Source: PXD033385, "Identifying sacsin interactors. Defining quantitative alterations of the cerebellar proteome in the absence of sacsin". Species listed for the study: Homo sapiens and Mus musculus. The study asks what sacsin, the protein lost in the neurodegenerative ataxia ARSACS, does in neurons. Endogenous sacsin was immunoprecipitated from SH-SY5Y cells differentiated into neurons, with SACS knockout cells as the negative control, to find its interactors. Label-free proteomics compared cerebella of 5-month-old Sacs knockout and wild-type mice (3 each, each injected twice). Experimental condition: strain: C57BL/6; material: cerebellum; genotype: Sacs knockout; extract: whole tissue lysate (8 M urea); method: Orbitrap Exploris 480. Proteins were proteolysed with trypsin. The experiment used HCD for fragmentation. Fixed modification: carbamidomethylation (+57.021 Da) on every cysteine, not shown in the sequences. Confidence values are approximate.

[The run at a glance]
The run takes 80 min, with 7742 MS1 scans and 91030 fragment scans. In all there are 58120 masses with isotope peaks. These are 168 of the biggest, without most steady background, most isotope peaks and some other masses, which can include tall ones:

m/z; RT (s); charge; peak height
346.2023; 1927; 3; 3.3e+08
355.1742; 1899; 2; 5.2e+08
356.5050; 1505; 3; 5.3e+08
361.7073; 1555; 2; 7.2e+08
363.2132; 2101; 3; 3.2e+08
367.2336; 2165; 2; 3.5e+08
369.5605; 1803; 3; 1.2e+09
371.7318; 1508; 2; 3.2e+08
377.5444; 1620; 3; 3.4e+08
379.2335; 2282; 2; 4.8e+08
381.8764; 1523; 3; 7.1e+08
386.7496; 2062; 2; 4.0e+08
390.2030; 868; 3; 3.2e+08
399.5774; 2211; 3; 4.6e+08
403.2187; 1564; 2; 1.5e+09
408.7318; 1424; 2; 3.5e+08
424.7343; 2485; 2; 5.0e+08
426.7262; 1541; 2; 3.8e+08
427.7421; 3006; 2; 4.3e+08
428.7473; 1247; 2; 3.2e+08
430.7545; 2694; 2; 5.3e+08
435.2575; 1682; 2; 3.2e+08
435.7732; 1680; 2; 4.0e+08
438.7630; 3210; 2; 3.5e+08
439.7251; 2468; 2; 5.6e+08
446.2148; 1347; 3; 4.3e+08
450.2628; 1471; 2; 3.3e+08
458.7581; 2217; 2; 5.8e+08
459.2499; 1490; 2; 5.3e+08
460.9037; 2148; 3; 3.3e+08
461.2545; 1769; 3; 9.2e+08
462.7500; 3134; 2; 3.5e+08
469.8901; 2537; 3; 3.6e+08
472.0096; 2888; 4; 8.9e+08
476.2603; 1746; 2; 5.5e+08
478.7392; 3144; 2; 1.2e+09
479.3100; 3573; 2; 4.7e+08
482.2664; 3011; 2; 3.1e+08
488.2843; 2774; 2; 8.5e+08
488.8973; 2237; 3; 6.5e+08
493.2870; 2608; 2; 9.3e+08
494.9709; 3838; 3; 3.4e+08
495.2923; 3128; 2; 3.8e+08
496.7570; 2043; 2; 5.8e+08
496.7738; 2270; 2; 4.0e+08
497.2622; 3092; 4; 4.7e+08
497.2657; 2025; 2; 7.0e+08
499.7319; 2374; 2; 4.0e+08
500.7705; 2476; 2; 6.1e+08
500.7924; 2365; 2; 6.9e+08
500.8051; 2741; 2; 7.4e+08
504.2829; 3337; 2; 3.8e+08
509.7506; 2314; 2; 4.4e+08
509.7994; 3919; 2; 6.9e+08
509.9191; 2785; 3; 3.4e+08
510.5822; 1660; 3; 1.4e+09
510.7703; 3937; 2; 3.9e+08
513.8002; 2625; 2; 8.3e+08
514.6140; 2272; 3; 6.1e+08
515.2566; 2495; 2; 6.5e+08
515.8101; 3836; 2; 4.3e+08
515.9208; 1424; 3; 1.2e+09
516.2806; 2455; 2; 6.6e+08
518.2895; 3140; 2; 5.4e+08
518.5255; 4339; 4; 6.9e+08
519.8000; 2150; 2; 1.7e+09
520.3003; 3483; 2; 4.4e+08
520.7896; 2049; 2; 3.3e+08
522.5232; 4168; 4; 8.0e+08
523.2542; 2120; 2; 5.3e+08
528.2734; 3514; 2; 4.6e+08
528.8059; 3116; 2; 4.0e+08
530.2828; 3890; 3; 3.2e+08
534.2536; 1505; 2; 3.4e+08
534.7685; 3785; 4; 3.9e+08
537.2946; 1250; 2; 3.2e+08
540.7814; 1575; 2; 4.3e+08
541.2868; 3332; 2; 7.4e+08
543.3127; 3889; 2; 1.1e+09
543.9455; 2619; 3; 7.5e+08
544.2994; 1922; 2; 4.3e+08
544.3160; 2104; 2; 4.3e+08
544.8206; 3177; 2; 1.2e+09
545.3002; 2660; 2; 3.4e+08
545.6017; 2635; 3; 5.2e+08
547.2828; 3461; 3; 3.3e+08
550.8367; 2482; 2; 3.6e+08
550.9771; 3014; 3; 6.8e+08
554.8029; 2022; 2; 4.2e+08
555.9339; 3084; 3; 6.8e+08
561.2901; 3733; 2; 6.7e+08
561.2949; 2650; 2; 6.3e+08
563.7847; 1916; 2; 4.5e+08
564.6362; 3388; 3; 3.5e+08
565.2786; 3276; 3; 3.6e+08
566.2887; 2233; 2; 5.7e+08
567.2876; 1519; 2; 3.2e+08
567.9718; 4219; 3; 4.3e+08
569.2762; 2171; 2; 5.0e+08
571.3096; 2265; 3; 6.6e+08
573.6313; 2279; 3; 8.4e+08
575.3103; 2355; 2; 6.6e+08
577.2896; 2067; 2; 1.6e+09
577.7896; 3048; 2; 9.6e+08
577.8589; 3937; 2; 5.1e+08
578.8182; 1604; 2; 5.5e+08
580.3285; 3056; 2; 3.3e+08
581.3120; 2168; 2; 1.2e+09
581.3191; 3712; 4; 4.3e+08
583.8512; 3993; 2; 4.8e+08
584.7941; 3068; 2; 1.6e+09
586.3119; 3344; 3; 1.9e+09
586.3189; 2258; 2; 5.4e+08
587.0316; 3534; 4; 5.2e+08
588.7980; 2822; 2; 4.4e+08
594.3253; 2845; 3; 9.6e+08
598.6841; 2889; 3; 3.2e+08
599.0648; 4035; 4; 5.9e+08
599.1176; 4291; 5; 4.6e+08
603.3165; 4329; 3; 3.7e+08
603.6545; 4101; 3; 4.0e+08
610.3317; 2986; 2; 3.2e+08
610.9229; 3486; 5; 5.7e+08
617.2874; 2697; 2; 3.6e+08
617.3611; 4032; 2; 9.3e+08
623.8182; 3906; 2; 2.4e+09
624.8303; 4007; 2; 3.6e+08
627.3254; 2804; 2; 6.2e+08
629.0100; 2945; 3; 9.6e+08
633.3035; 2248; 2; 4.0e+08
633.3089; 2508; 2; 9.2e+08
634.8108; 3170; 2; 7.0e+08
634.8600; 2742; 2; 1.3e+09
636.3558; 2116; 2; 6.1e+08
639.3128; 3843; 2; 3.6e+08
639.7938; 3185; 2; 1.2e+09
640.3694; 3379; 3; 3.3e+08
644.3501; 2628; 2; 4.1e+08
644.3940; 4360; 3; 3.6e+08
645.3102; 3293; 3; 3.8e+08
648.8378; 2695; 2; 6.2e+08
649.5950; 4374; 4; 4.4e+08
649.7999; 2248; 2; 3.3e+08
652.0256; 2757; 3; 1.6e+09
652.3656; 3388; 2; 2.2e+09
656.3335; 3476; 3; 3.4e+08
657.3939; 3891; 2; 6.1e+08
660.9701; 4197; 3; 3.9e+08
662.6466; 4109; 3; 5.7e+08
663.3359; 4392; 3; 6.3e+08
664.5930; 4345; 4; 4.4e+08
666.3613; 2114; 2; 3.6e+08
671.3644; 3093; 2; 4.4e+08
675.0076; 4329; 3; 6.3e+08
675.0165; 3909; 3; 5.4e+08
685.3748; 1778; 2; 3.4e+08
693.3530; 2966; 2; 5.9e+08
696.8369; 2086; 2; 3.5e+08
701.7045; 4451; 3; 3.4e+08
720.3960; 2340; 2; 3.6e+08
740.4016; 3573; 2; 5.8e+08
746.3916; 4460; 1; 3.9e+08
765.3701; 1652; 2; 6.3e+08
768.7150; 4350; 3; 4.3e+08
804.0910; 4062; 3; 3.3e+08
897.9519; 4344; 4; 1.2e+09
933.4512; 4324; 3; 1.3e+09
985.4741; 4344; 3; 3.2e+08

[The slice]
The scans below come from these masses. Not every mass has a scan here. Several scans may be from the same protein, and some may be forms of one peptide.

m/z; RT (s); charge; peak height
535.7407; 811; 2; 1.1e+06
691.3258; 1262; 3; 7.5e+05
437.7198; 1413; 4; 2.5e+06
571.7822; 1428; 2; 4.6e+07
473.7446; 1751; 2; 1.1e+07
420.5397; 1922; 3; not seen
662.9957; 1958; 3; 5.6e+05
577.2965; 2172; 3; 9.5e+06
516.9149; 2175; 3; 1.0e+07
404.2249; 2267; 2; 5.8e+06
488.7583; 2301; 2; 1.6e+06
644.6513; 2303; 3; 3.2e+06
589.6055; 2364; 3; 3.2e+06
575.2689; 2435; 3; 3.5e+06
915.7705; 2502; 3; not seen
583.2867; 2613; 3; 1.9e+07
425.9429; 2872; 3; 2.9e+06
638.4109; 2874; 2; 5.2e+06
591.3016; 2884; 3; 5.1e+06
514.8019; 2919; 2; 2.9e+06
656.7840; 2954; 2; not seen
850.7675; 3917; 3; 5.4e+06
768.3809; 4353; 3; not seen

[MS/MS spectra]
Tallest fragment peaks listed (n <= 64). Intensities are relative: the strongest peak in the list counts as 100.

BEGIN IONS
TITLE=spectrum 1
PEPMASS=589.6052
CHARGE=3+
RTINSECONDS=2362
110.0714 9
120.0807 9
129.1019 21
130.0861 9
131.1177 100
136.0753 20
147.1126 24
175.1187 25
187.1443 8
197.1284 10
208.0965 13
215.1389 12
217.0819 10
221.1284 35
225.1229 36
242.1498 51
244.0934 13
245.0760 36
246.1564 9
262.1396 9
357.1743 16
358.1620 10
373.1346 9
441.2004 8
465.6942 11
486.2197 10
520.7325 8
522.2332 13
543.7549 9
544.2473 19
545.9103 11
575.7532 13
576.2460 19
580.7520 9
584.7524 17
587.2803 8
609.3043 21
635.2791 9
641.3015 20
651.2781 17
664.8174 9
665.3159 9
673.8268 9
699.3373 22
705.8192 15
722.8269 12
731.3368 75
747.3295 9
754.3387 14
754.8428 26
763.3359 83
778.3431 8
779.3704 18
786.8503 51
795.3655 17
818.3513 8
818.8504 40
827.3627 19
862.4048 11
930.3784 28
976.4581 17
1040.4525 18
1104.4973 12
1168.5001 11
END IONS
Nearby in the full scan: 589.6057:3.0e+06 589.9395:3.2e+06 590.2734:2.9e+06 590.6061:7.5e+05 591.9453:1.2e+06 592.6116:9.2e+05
Rank 1: LQDEIQNM[Oxidation]KEEM[Oxidation]AR
Assignment confidence: near certain, 99%
Alternatives: -
Protein: Vimentin (Vim, P20152)
Peak annotations: 175.12 y1+, 225.12 b2-NH3+, 242.15 b2+, 246.16 y2+, 357.17 b3+, 358.16 internal DEI, 373.13 internal QDE, 486.22 b4+, 520.73 y8++, 522.23 y4+, 575.75 y9-H2O++, 576.25 y9-NH3++, 584.75 y9++, 587.28 y5-CH4SO+, 609.30 y10-CH4SO++, 641.30 y10++, 651.28 y5+, 705.82 y11++, 731.34 y12-CH4SO++, 754.34 y12-H2O++, 763.34 y12++, 779.37 y6+, 795.37 y13-CH4SO++, 818.35 y13-H2O++, 818.85 y13-NH3++, 827.36 y13++, 862.40 y7-CH4SO+, 1040.45 y8+, 1168.50 y9+

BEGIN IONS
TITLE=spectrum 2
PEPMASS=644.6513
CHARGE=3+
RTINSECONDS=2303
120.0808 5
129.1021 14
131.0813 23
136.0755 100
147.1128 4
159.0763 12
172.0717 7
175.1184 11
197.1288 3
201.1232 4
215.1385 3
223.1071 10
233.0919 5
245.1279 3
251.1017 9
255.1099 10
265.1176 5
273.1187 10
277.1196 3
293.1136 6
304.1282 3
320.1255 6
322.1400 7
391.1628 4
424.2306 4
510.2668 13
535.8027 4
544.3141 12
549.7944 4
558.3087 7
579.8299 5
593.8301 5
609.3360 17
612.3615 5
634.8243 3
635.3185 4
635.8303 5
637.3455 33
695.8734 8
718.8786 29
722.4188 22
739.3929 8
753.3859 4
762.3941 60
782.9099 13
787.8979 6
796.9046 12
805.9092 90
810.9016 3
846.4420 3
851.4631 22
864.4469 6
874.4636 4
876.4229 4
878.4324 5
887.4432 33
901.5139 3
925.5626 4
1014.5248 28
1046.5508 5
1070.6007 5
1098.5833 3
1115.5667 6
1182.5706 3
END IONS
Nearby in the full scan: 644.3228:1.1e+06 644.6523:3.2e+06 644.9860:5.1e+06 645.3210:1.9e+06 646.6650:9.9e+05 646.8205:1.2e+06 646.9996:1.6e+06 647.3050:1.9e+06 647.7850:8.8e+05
Rank 1: SAYSSYS[Formyl]APVSSSLSVRR
Assignment confidence: long shot, 25%
Alternatives: -
Protein: Neurofilament light polypeptide (Nefl, P08551), if the peptide is right
Peak annotations: 131.08 a2+, 136.08 Imm-Y, 159.08 b2+, 175.12 y1+, 197.13 internal PV, 201.12 internal SL, 223.11 internal YS-CO, 233.09 internal YS-H2O, 251.10 internal YS, 304.13 b3-H2O+, 322.14 b3+, 391.16 b4-H2O+, 535.80 y10-NH3++, 544.31 y10++, 579.83 y11++, 637.35 y12++, 718.88 y13++, 753.39 y14-H2O++, 762.39 y14++, 796.90 y15-H2O++, 805.91 y15++, 878.43 y16-H2O++, 887.44 y16++, 1070.60 y10-NH3+

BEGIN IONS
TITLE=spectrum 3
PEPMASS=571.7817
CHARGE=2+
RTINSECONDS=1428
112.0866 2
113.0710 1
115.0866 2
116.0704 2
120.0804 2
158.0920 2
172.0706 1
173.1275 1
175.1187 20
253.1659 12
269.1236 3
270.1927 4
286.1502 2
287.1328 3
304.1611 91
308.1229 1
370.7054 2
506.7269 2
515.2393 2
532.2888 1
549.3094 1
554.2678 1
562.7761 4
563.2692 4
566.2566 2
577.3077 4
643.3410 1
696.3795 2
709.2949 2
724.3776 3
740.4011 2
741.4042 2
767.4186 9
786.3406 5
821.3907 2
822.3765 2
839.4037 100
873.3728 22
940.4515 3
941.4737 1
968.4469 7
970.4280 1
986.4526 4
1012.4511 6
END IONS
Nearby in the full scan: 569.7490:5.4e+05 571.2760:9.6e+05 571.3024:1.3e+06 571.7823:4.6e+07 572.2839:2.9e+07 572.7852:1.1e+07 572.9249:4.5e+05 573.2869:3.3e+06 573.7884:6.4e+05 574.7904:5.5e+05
Rank 1: IRSGYFDER
Assignment confidence: near certain, 99%
Alternatives: -
Protein: Creatine kinase U-type, mitochondrial (Ckmt1, P30275) (or a close relative)
Peak annotations: 112.09 Imm-R-NH3, 120.08 Imm-F, 158.09 y1-NH3+, 175.12 y1+, 253.17 b2-NH3+, 270.19 b2+, 286.15 y2-H2O+, 287.13 y2-NH3+, 304.16 y2+, 308.12 internal SGY, 506.73 y8-NH3++, 515.24 y8++, 562.78 parent-H2O++, 563.27 parent-NH3++, 566.26 y4+, 577.31 b5+, 696.38 a6+, 724.38 b6+, 786.34 y6+, 821.39 b7-H2O+, 822.38 b7-NH3+, 839.40 b7+, 873.37 y7+, 940.45 a8+, 968.45 b8+, 1012.45 y8-NH3+

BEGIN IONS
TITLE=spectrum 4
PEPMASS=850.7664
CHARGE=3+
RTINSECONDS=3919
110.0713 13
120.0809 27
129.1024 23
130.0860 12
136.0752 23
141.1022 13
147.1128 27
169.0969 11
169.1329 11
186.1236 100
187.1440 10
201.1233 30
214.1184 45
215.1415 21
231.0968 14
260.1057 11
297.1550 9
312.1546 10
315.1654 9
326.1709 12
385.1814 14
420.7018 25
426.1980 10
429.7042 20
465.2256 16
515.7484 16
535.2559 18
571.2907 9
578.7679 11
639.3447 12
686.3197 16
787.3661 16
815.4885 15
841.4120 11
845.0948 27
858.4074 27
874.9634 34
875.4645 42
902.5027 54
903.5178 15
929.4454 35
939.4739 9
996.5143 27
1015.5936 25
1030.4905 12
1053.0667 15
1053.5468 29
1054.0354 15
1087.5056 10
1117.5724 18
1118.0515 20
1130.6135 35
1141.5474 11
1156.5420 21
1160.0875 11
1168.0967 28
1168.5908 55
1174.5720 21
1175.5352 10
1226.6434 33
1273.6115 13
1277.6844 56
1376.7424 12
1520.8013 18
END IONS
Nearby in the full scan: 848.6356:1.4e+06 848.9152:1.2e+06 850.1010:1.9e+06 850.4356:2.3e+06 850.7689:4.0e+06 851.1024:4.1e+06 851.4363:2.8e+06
Rank 1: [Carbamyl]-RGTGGVDTAATGSVFDISNLDRLGK
Assignment confidence: toss-up, 60%
Alternatives: -
Protein: Creatine kinase U-type, mitochondrial (Ckmt1, P30275), if the peptide is right
Peak annotations: 120.08 Imm-F, 129.10 y1-H2O+, 130.09 y1-NH3+, 147.11 y1+, 186.12 y2-H2O+, 201.12 internal IS, 214.12 internal GGV, 297.16 internal ISN-H2O, 315.17 internal ISN, 385.18 b8-H2O++, 420.70 b9-H2O++, 429.70 b9++, 465.23 b10++, 515.75 b11++, 535.26 b12-H2O++, 571.29 b6+, 578.77 b13-H2O++, 639.34 y11++, 686.32 b7+, 787.37 b8+, 845.09 parent-NH3+++, 858.41 b9+, 902.50 y8+, 929.45 b10+, 1015.59 y9+, 1030.49 b11+, 1087.51 b12+, 1130.61 y10+, 1156.54 b13-H2O+, 1273.61 b14+, 1277.68 y11+, 1376.74 y12+, 1520.80 y14+

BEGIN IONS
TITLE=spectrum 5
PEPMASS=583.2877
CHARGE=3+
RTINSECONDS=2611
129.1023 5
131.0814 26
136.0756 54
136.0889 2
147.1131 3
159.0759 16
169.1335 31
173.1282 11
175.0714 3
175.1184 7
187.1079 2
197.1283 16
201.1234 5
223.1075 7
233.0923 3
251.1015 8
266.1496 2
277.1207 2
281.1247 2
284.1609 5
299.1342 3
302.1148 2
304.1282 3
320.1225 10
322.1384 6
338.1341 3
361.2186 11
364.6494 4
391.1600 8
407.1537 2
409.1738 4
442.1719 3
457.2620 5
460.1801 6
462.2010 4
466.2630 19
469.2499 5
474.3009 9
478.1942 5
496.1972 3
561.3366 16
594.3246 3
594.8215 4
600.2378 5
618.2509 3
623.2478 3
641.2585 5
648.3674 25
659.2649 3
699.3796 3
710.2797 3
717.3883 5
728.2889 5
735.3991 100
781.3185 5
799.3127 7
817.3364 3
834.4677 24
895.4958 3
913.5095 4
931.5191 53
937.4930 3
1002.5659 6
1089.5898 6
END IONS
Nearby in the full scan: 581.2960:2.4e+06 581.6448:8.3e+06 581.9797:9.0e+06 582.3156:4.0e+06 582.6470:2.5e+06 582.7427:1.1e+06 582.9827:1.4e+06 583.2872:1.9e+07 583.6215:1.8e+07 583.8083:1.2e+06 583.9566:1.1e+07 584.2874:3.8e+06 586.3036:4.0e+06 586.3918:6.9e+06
Rank 1: SAYSSYSAPVSSSLSVR
Assignment confidence: near certain, 99%
Alternatives: -
Protein: Neurofilament light polypeptide (Nefl, P08551)
Peak annotations: 131.08 a2+, 136.08 Imm-Y, 159.08 b2+, 169.13 internal PV-CO, 173.13 internal SL-CO, 175.07 internal SS, 175.12 y1+, 187.11 internal VS, 197.13 internal PV, 201.12 internal SL, 223.11 internal YS-CO, 233.09 internal YS-H2O, 251.10 internal YS, 266.15 internal PVS-H2O, 284.16 internal PVS, 304.13 b3-H2O+, 320.12 internal YSS-H2O, 322.14 b3+, 338.13 internal YSS, 361.22 y3+, 391.16 b4-H2O+, 409.17 b4+, 457.26 y9-H2O++, 466.26 y9++, 474.30 y4+, 478.19 b5-H2O+, 496.20 b5+, 561.34 y5+, 641.26 b6-H2O+, 648.37 y6+, 659.26 b6+, 717.39 y7-H2O+, 728.29 b7-H2O+, 735.40 y7+, 817.34 b8+, 834.47 y8+, 913.51 y9-H2O+, 931.52 y9+, 1002.57 y10+, 1089.59 y11+

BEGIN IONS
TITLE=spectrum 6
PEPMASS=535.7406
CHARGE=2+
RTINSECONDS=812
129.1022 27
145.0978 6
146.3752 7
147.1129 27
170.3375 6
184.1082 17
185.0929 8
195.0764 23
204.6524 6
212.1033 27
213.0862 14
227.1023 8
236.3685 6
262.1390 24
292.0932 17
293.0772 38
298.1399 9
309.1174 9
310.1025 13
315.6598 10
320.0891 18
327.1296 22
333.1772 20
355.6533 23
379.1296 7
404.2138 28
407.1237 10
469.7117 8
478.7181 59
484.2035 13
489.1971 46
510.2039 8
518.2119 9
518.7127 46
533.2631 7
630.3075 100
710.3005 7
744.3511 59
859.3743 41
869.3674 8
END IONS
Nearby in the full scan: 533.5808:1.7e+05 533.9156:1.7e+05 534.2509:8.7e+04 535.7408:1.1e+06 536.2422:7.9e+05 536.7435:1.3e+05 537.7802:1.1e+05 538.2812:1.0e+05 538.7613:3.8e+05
Rank 1: NPDNPEAADK
Assignment confidence: near certain, 99%
Alternatives: -
Protein: DnaJ homolog subfamily C member 5 (Dnajc5, P60904)
Peak annotations: 129.10 y1-H2O+, 147.11 y1+, 184.11 a2+, 185.09 internal PD-CO, 195.08 b2-NH3+, 212.10 b2+, 213.09 internal PD, 227.10 internal PE, 262.14 y2+, 298.14 internal PEA, 309.12 b3-H2O+, 310.10 b3-NH3+, 315.66 y6++, 327.13 b3+, 333.18 y3+, 404.21 y4+, 469.71 y9-H2O++, 478.72 y9++, 484.20 internal PEAAD, 533.26 y5+, 630.31 y6+, 744.35 y7+, 859.37 y8+

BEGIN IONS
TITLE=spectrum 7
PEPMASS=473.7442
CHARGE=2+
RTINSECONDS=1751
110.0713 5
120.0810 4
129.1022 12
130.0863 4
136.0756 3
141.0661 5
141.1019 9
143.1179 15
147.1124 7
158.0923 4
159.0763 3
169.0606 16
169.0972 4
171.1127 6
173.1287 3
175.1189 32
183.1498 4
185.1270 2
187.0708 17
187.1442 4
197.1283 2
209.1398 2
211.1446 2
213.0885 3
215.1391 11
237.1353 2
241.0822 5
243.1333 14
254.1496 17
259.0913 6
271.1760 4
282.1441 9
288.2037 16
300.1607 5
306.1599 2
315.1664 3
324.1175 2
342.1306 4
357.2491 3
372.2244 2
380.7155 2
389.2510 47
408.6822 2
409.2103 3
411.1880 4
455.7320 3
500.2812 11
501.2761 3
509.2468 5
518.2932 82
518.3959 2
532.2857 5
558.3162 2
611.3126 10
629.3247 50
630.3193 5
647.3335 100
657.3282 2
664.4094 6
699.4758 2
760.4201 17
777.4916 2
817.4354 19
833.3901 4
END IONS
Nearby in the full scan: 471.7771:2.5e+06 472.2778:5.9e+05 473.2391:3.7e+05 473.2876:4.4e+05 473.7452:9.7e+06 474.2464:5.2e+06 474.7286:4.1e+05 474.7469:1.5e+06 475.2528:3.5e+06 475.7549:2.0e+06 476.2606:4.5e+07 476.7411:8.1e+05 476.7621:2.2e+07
Rank 1: EGLEETLR
Assignment confidence: near certain, 99%
Alternatives: -
Protein: Neurofilament light polypeptide (Nefl, P08551)
Peak annotations: 143.12 internal GL-CO, 158.09 y1-NH3+, 159.08 a2+, 169.06 b2-H2O+, 171.11 internal GL, 175.12 y1+, 187.07 b2+, 187.14 internal TL-CO, 197.13 internal TL-H2O, 215.14 internal TL, 241.08 internal EE-H2O, 243.13 internal LE, 259.09 internal EE, 271.18 y2-NH3+, 282.14 b3-H2O+, 288.20 y2+, 300.16 b3+, 315.17 y5-H2O++, 372.22 y3-NH3+, 380.72 y6++, 389.25 y3+, 411.19 b4-H2O+, 500.28 y4-H2O+, 501.28 y4-NH3+, 518.29 y4+, 629.32 y5-H2O+, 630.32 y5-NH3+, 647.33 y5+, 760.42 y6+, 817.44 y7+

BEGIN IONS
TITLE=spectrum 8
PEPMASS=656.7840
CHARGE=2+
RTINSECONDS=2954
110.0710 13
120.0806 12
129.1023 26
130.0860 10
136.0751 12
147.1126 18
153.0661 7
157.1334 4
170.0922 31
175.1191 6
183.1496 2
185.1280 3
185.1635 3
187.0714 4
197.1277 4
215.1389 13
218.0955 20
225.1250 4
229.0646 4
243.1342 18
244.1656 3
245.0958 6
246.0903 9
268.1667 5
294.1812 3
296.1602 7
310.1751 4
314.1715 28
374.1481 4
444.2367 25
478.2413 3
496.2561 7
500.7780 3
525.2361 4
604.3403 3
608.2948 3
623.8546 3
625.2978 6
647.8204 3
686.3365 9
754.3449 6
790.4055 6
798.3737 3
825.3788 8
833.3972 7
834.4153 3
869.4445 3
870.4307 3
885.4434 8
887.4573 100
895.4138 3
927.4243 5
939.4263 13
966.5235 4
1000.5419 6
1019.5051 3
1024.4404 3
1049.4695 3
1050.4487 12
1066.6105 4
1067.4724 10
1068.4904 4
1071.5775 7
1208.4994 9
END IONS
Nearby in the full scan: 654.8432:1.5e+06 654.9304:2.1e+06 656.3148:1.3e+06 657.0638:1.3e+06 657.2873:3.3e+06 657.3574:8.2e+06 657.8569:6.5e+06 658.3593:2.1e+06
Rank 1: NMQNAEEW[Oxidation]FK
Assignment confidence: likely, 75%
Alternatives: -
Protein: Neurofilament light polypeptide (Nefl, P08551), if the peptide is right
Peak annotations: 120.08 Imm-F, 129.10 y1-H2O+, 130.09 y1-NH3+, 147.11 y1+, 218.10 a2+, 229.06 b2-NH3+, 246.09 b2+, 294.18 y2+, 374.15 b3+, 478.24 y3-H2O+, 496.26 y3+, 525.24 y8-H2O++, 625.30 y4+, 754.34 y5+, 825.38 y6+, 939.43 y7+, 1049.47 y8-H2O+, 1050.45 y8-NH3+, 1067.47 y8+

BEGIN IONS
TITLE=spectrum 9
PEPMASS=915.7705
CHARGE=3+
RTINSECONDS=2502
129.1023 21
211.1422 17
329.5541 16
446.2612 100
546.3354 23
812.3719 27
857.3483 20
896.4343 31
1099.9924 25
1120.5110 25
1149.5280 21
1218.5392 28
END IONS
Rank 1: LPVHVYEVDEEADKDEDAASLGSQK picked at isotope +1
Assignment confidence: toss-up, 60%
Alternatives: -
Protein: Dedicator of cytokinesis protein 9 (Dock9, Q8BIK4), if the peptide is right
Peak annotations: 129.10 y1-H2O+, 211.14 b2+, 546.34 b5+, 1099.99 y20++, 1120.51 y11+, 1149.53 y21++

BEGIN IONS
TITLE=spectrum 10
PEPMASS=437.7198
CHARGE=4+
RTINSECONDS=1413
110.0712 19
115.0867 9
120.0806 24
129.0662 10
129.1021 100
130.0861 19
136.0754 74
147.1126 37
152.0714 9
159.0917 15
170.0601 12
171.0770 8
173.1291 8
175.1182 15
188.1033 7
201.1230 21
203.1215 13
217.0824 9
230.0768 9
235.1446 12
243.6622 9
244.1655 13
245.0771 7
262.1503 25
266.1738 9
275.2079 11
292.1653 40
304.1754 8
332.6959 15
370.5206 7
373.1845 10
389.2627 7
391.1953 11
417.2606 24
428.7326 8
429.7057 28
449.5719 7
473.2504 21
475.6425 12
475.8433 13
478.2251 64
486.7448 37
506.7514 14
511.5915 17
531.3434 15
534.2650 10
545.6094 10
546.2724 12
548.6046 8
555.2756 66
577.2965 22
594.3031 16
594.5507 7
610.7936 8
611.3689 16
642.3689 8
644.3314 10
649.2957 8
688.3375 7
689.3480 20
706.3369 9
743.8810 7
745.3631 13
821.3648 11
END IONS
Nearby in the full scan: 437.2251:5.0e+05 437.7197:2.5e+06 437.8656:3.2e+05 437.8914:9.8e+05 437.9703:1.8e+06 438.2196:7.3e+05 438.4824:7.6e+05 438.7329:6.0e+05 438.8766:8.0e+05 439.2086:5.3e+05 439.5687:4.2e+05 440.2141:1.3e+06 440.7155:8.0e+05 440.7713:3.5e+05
Rank 1: NTDAVRAAKDEVSESR
Assignment confidence: near certain, 99%
Alternatives: -
Protein: Neurofilament light polypeptide (Nefl, P08551)
Peak annotations: 175.12 y1+, 188.10 a2+, 262.15 y2+, 373.18 y3-H2O+, 391.20 y3+, 449.57 y12+++, 473.25 y13+++, 478.23 y4+, 511.59 y14+++, 546.27 y10++, 577.30 y5+, 706.34 y6+, 821.36 y7+

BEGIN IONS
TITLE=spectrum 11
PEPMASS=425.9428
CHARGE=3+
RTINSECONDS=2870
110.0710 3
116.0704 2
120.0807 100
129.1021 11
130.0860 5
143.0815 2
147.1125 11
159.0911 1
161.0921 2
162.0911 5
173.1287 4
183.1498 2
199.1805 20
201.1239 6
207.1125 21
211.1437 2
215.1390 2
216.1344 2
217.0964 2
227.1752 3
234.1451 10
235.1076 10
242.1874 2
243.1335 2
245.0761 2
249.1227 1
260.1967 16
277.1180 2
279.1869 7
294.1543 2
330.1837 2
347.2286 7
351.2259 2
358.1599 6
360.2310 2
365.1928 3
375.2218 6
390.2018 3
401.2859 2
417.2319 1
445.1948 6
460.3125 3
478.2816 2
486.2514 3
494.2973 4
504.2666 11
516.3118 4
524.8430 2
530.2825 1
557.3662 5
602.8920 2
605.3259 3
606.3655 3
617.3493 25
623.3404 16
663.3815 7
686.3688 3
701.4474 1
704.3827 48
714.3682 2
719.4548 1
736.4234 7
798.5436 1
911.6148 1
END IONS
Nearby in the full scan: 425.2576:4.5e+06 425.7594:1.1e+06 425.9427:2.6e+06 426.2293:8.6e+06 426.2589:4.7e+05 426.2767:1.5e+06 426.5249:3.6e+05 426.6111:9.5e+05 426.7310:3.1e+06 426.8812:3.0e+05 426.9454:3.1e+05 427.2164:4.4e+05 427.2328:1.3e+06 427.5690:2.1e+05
Rank 1: AGVHIKLPLLSK
Assignment confidence: near certain, 99%
Alternatives: -
Protein: Creatine kinase U-type, mitochondrial (Ckmt1, P30275) (or a close relative)
Peak annotations: 110.07 Imm-H, 129.10 y1-H2O+, 130.09 y1-NH3+, 147.11 y1+, 216.13 y2-H2O+, 234.15 y2+, 279.19 y5++, 347.23 y3+, 351.23 b7-H2O++, 360.23 b7++, 365.19 b4+, 460.31 y4+, 478.28 b5+, 524.84 y9++, 557.37 y5+, 602.89 y11++, 606.37 b6+, 701.45 b7-H2O+, 719.45 b7+, 798.54 y7+

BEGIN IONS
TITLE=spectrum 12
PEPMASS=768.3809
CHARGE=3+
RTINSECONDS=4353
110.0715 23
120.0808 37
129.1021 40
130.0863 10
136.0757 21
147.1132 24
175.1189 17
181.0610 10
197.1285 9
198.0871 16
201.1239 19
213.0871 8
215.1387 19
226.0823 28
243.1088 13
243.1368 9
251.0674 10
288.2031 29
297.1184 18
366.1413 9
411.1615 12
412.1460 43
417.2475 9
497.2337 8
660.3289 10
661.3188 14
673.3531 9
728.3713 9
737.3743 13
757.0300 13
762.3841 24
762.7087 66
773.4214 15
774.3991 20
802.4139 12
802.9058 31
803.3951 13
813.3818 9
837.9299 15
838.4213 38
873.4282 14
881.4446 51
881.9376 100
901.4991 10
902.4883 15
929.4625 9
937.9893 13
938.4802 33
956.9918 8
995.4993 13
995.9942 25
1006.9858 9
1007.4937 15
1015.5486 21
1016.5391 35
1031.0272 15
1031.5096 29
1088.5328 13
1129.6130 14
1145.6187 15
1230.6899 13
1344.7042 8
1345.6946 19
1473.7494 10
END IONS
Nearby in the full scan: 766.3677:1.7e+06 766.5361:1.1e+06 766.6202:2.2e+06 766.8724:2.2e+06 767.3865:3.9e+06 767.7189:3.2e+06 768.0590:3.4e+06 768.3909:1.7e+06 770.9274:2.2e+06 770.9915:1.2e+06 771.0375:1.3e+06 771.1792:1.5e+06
Rank 1: QNADISAMQDTINKLENELR
Assignment confidence: near certain, 99%
Alternatives: -
Protein: Neurofilament light polypeptide (Nefl, P08551)
Peak annotations: 175.12 y1+, 226.08 b2-NH3+, 243.11 b2+, 288.20 y2+, 297.12 b3-NH3+, 411.16 b4-H2O+, 412.15 b4-NH3+, 417.25 y3+, 660.33 y5+, 728.37 y12-NH3++, 762.38 parent-H2O+++, 762.71 parent-NH3+++, 773.42 y6+, 802.41 y13++, 837.93 y14++, 881.44 y15++, 901.50 y7+, 929.46 y16-NH3++, 937.99 y16++, 995.50 y17++, 995.99 y17++ M+1, 1015.55 y8+, 1031.03 y18++, 1344.70 y11+

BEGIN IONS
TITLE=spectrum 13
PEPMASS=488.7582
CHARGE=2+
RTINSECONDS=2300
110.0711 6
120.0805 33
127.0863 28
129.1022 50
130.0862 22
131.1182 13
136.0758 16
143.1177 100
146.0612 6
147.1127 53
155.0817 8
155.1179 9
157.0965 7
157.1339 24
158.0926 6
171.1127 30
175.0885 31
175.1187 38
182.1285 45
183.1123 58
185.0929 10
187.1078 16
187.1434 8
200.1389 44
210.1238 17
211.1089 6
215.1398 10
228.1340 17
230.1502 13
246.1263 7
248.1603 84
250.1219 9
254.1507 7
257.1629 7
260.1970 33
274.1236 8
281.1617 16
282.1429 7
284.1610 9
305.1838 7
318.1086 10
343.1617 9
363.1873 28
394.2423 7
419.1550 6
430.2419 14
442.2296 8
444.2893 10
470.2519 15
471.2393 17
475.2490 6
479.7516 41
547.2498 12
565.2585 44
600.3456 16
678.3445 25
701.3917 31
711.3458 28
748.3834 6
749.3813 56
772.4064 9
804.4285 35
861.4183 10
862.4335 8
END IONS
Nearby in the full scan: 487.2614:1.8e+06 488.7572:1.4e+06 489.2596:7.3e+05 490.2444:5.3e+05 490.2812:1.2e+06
Rank 1: QVALW[Oxidation]DTK
Assignment confidence: very likely, 90%
Alternatives: -
Protein: Coronin-1A (Coro1a, O89053)
Peak annotations: 129.10 y1-H2O+, 130.09 y1-NH3+, 147.11 y1+, 200.14 a2+, 210.12 b2-H2O+, 211.11 b2-NH3+, 228.13 b2+, 230.15 y2-H2O+, 248.16 y2+, 281.16 b3-H2O+, 282.14 b3-NH3+, 363.19 y3+, 394.24 b4-H2O+, 419.16 internal W[Oxidation]DT, 479.75 parent-H2O++, 547.25 y4-H2O+, 565.26 y4+, 678.34 y5+, 711.35 b6-H2O+, 749.38 y6+

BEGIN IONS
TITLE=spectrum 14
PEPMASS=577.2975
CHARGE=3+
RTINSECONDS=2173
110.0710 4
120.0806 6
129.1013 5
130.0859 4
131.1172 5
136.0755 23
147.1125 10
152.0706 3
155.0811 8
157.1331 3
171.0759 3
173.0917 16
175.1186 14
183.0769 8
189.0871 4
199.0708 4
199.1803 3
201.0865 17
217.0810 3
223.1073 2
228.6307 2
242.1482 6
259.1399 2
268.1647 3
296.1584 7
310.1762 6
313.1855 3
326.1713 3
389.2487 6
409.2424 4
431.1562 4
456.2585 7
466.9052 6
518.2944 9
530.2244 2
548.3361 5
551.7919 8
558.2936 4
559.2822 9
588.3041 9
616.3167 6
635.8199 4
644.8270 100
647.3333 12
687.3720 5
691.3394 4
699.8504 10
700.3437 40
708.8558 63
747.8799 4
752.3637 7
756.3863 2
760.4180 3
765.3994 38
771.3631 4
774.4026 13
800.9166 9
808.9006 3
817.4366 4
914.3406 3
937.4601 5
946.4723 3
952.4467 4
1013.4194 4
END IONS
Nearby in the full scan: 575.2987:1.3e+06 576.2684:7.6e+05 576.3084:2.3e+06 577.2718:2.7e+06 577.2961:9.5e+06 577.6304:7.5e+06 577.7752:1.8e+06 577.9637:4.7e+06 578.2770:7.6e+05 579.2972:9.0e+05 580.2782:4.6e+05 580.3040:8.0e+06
Compared with scan 7, this peptide measures about 783.40 Da heavier. Recurring here: scan 7's y1+, y3+, y4+, y5+, y6+ and y7+.
Rank 1: Q[Deamidated]ALQGEREGLEETLR
Assignment confidence: very likely, 90%
Alternatives: QALQGEREGLEETLR picked at isotope +1, long shot, 5%
Protein: Neurofilament light polypeptide (Nefl, P08551)
Peak annotations (best match): 173.09 a2+, 175.12 y1+, 183.08 b2-H2O+, 201.09 b2+, 242.15 internal LQ, 296.16 b3-H2O+, 313.19 internal ALQ, 389.25 y3+, 456.26 internal REGL, 518.29 y4+, 551.79 y9++, 616.32 y10++, 635.82 y11-H2O++, 644.83 y11++, 647.33 y5+, 699.85 y12-H2O++, 700.34 y12-NH3++, 708.86 y12++, 756.39 y13-H2O++, 760.42 y6+, 765.40 y13++, 800.92 y14++, 817.44 y7+, 952.45 b9-H2O+

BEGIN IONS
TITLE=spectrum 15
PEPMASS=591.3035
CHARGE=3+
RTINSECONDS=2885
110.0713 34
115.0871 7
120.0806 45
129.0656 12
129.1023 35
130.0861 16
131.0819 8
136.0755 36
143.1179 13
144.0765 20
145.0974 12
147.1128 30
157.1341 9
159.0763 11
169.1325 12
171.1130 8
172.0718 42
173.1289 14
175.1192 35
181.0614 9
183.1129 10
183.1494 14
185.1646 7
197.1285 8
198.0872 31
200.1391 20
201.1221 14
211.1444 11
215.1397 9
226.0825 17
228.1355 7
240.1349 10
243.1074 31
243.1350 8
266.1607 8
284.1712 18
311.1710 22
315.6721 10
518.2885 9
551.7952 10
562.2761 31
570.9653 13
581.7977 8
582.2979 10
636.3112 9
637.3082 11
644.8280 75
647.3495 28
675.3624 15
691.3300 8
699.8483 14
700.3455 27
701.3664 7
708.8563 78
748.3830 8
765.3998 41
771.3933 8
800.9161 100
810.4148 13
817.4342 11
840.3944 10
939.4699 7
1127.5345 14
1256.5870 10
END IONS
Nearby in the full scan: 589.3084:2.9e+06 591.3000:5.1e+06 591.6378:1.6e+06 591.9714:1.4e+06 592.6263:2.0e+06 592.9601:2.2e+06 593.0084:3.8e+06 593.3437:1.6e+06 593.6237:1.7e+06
Compared with scan 14, this peptide measures about 42.02 Da heavier. Shared peaks include scan 14's y1+, y4+, y7+, y9++, y11++, y12++, y13++ and y14++. Shifted by that mass: that scan's b2+ to 243.11.
Rank 1: [Carbamyl]-QALQGEREGLEETLR
Assignment confidence: very likely, 90%
Alternatives: -
Protein: Neurofilament light polypeptide (Nefl, P08551)
Peak annotations: 143.12 internal GL-CO, 144.08 a1+, 171.11 internal GL, 172.07 b1+, 175.12 y1+, 197.13 internal TL-H2O, 215.14 internal TL, 226.08 b2-NH3+, 243.11 b2+, 243.14 internal LE, 518.29 y4+, 551.80 y9++, 636.31 y11-NH3++, 644.83 y11++, 699.85 y12-H2O++, 700.35 y12-NH3++, 708.86 y12++, 765.40 y13++, 800.92 y14++, 817.43 y7+

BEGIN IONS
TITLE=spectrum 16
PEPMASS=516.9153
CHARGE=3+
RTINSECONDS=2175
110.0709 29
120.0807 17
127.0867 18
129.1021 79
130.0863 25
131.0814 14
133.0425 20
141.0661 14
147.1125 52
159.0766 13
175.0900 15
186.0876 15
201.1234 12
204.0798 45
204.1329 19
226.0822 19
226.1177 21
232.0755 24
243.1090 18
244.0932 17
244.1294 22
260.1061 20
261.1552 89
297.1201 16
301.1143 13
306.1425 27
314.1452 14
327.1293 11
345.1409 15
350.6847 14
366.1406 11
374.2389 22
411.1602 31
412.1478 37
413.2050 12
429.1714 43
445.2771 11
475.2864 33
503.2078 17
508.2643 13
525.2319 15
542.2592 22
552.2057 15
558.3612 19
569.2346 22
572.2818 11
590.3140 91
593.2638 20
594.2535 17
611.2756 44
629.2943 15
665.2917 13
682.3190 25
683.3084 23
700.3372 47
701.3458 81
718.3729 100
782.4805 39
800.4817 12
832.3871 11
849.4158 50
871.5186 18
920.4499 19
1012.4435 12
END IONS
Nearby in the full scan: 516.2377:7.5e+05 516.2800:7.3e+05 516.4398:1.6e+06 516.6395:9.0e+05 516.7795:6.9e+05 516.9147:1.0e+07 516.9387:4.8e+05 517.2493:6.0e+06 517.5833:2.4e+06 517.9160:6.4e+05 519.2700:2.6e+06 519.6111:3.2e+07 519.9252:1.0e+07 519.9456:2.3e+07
Relative to scan 12, the neutral mass is about 754.40 Da lighter. The peaks in common include scan 12's b2+. Shifted by that mass: scan 12's y8+ to 261.16 (y2+ here), y11+ to 590.31 (y5+ here).
Rank 1: QNADISAMQDTINK
Assignment confidence: near certain, 99%
Alternatives: -
Protein: Neurofilament light polypeptide (Nefl, P08551)
Peak annotations: 129.10 y1-H2O+, 130.09 y1-NH3+, 131.08 y2++, 141.07 internal SA-H2O, 147.11 y1+, 159.08 internal SA, 186.09 internal NA, 201.12 internal IS, 226.08 b2-NH3+, 243.11 b2+, 244.09 internal QD, 244.13 y2-NH3+, 260.11 internal MQ, 261.16 y2+, 297.12 b3-NH3+, 301.11 internal NAD, 314.15 b3+, 327.13 internal QDT-H2O, 345.14 internal QDT, 350.68 y6-H2O++, 374.24 y3+, 411.16 b4-H2O+, 412.15 b4-NH3+, 429.17 b4+, 475.29 y4+, 525.23 b5-NH3+, 542.26 b5+, 590.31 y5+, 611.28 b6-H2O+, 629.29 b6+, 682.32 b7-H2O+, 701.35 y6-NH3+, 718.37 y6+, 832.39 y7-NH3+, 849.42 y7+, 920.45 y8+

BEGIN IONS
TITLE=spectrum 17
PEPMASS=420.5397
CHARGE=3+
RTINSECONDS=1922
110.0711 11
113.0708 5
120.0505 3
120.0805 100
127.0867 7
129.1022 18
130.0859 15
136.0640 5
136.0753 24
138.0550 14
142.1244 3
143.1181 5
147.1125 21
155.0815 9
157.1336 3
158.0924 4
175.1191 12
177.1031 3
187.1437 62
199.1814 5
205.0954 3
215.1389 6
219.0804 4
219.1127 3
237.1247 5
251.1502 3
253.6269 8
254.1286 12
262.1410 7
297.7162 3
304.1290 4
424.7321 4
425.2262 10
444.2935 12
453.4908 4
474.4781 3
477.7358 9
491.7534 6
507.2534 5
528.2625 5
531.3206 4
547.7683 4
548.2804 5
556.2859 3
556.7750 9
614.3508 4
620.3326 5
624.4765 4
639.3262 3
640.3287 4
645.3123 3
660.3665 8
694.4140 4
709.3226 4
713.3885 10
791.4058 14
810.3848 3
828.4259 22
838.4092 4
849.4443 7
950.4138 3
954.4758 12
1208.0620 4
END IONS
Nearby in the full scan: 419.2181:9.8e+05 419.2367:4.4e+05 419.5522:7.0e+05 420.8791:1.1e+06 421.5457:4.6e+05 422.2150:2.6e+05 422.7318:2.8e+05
Rank 1: FGTYMERIDK
Assignment confidence: near certain, 99%
Alternatives: -
Protein: Sorting nexin-25 (Snx25, Q3ZT31)
Peak annotations: 120.08 Imm-F, 129.10 y1-H2O+, 130.09 y1-NH3+, 136.08 Imm-Y, 147.11 y1+, 177.10 a2+, 205.10 b2+, 262.14 y2+, 477.74 y7++, 528.26 y8++, 531.32 y4+, 547.77 y9-H2O++, 556.78 y9++, 660.37 y5+, 791.41 y6+, 954.48 y7+

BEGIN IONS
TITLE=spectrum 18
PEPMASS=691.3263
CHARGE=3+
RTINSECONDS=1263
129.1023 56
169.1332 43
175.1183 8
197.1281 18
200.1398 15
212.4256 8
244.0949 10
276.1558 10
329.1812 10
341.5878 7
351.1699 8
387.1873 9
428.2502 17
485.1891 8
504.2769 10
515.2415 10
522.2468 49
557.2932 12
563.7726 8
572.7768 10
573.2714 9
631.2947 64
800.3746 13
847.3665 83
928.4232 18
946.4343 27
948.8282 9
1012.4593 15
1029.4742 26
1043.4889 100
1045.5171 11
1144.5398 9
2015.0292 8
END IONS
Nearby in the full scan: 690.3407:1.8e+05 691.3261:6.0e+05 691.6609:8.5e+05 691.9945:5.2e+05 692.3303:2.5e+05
Rank 1: AKEVENEQTPVSEPEEEK
Assignment confidence: near certain, 99%
Alternatives: -
Protein: Band 4.1-like protein 2 (Epb41l2, O70318)
Peak annotations: 129.10 y1-H2O+, 169.13 internal PV-CO, 197.13 internal PV, 200.14 b2+, 244.09 internal EN, 276.16 y2+, 329.18 b3+, 387.19 y3-H2O+, 428.25 b4+, 485.19 internal EPEE, 515.24 b9++, 522.25 y9++, 557.29 b5+, 563.77 b10++, 572.78 y10++, 631.29 y5+, 800.37 b7+, 847.37 y7+, 928.42 b8+, 946.43 y8+, 1012.46 b9-NH3+, 1029.47 b9+, 1043.49 y9+, 1144.54 y10+

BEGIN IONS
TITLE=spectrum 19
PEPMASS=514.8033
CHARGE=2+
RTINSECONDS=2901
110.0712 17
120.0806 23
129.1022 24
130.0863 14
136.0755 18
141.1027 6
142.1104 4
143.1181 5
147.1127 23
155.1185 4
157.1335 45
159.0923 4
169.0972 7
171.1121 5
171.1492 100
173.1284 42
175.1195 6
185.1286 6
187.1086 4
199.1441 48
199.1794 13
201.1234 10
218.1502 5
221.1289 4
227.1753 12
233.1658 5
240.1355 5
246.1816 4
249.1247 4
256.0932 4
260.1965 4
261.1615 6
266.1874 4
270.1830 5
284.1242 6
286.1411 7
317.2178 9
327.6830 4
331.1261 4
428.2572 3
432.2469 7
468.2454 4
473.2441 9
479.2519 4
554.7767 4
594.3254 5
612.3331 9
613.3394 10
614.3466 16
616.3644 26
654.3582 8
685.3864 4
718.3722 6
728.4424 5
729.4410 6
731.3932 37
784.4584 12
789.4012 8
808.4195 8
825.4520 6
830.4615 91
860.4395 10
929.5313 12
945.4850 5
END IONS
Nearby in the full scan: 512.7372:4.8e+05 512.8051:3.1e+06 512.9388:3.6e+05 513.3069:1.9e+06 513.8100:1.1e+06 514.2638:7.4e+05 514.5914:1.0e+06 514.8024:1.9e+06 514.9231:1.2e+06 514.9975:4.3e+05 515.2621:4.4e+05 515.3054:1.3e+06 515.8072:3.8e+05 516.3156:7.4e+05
Rank 1: VVVDALS[Formyl]GLK
Assignment confidence: very likely, 90%
Alternatives: -
Protein: Creatine kinase U-type, mitochondrial (Ckmt1, P30275) (or a close relative)
Peak annotations: 129.10 y1-H2O+, 130.09 y1-NH3+, 143.12 internal GL-CO, 147.11 y1+, 157.13 internal AL-CO, 171.11 internal GL, 171.15 a2+, 185.13 internal AL, 199.14 b2+, 260.20 y2+, 286.14 internal VDA, 317.22 y3+, 432.25 y4+, 616.36 y6+, 731.39 y7+, 830.46 y8+, 929.53 y9+

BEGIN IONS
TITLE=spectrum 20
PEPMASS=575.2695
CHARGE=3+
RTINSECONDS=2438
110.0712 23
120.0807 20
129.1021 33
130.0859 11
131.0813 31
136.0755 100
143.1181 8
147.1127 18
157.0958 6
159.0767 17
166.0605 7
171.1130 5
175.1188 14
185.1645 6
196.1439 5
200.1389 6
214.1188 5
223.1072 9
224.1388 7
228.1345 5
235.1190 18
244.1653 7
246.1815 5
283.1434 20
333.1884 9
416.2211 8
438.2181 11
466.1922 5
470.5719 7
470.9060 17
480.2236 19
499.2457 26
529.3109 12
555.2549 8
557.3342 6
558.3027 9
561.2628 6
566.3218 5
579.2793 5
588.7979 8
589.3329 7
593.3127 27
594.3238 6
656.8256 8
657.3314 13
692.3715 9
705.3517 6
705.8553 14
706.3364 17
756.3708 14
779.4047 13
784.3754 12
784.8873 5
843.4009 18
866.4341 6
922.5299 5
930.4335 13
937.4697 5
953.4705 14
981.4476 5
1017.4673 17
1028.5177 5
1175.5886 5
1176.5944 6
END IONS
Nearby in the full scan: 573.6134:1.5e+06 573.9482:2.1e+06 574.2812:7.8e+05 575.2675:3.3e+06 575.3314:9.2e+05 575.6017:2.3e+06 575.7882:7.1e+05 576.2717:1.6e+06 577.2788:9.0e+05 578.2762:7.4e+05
Rank 1: SAYSGLQSSSYLM[Oxidation]SAR
Assignment confidence: near certain, 99%
Alternatives: -
Protein: Neurofilament light polypeptide (Nefl, P08551)
Peak annotations: 131.08 a2+, 136.08 Imm-Y, 159.08 b2+, 175.12 y1+, 333.19 y3+, 466.19 b5+, 480.22 y4+, 529.31 y5-CH4SO+, 561.26 b6-H2O+, 579.28 b6+, 593.31 y5+, 692.37 y6-CH4SO+, 756.37 y6+, 779.40 y7-CH4SO+, 843.40 y7+, 866.43 y8-CH4SO+, 930.43 y8+, 953.47 y9-CH4SO+, 1017.47 y9+

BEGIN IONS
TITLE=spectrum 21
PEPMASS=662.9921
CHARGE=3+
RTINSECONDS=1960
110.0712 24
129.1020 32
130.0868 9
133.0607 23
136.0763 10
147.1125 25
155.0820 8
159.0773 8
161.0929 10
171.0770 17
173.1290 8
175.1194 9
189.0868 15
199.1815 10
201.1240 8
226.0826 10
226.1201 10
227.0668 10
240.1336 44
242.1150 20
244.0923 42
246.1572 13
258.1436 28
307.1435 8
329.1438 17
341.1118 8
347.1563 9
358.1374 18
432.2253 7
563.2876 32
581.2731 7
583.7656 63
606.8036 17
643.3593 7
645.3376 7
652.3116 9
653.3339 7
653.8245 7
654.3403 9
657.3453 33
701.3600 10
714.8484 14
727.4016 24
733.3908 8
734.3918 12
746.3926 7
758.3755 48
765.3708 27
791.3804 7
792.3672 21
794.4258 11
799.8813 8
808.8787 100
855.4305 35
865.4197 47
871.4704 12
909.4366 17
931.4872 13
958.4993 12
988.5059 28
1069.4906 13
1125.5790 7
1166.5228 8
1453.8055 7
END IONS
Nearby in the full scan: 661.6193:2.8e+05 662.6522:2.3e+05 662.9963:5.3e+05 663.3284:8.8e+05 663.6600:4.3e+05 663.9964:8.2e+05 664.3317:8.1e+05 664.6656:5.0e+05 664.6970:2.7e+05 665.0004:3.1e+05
Rank 1: GSLISTDSGNSLPDRNPEK
Assignment confidence: very likely, 90%
Alternatives: -
Protein: Dedicator of cytokinesis protein 9 (Dock9, Q8BIK4)
Peak annotations: 129.10 y1-H2O+, 130.09 y1-NH3+, 147.11 y1+, 240.13 b3-H2O+, 258.14 b3+, 643.36 y5+, 714.85 y13++, 758.38 y6+, 765.37 y14++, 799.88 y15-H2O++, 808.88 y15++, 855.43 y7+, 865.42 y16++

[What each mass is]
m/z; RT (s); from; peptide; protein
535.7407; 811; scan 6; NPDNPEAADK; Dnajc5
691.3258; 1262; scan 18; AKEVENEQTPVSEPEEEK; Epb41l2
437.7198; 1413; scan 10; NTDAVRAAKDEVSESR; Nefl
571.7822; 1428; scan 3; IRSGYFDER; Ckmt1 (or a close relative)
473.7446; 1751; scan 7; EGLEETLR; Nefl
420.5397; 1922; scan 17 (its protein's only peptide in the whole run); FGTYMERIDK; Snx25 (rests on one peptide)
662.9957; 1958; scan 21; GSLISTDSGNSLPDRNPEK; Dock9
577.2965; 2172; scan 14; Q[Deamidated]ALQGEREGLEETLR; Nefl
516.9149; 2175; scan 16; QNADISAMQDTINK; Nefl
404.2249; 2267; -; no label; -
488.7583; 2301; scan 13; QVALW[Oxidation]DTK; Coro1a
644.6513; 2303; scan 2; SAYSSYS[Formyl]APVSSSLSVRR (only a guess); Nefl, if the peptide is right
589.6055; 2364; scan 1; LQDEIQNM[Oxidation]KEEM[Oxidation]AR; Vim
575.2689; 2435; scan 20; SAYSGLQSSSYLM[Oxidation]SAR; Nefl
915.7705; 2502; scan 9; LPVHVYEVDEEADKDEDAASLGSQK picked at isotope +1 (uncertain); Dock9, if the peptide is right
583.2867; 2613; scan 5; SAYSSYSAPVSSSLSVR; Nefl
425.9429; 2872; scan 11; AGVHIKLPLLSK; Ckmt1 (or a close relative)
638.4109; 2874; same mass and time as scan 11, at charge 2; AGVHIKLPLLSK; Ckmt1 (or a close relative)
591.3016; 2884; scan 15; [Carbamyl]-QALQGEREGLEETLR; Nefl
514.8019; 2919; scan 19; VVVDALS[Formyl]GLK; Ckmt1 (or a close relative)
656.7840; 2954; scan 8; NMQNAEEW[Oxidation]FK (uncertain); Nefl, if the peptide is right
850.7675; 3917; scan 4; [Carbamyl]-RGTGGVDTAATGSVFDISNLDRLGK (uncertain); Ckmt1, if the peptide is right
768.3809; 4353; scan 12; QNADISAMQDTINKLENELR; Nefl

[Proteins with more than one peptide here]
- Scans 3, 11 and 19: 3 peptides of Creatine kinase U-type, mitochondrial (Ckmt1, P30275). These scans cover residues 150-158, 191-200 and 327-338 of its 418 residues. Each could also come from a close relative. Scan 4 may belong here too.
- Scans 5, 7, 10, 12, 14, 15, 16 and 20: 7 peptides of Neurofilament light polypeptide (Nefl, P08551). These scans cover residues 38-54, 158-172, 295-310, 341-360 and 423-438 of its 543 residues. Scans 2 and 8 may belong here too.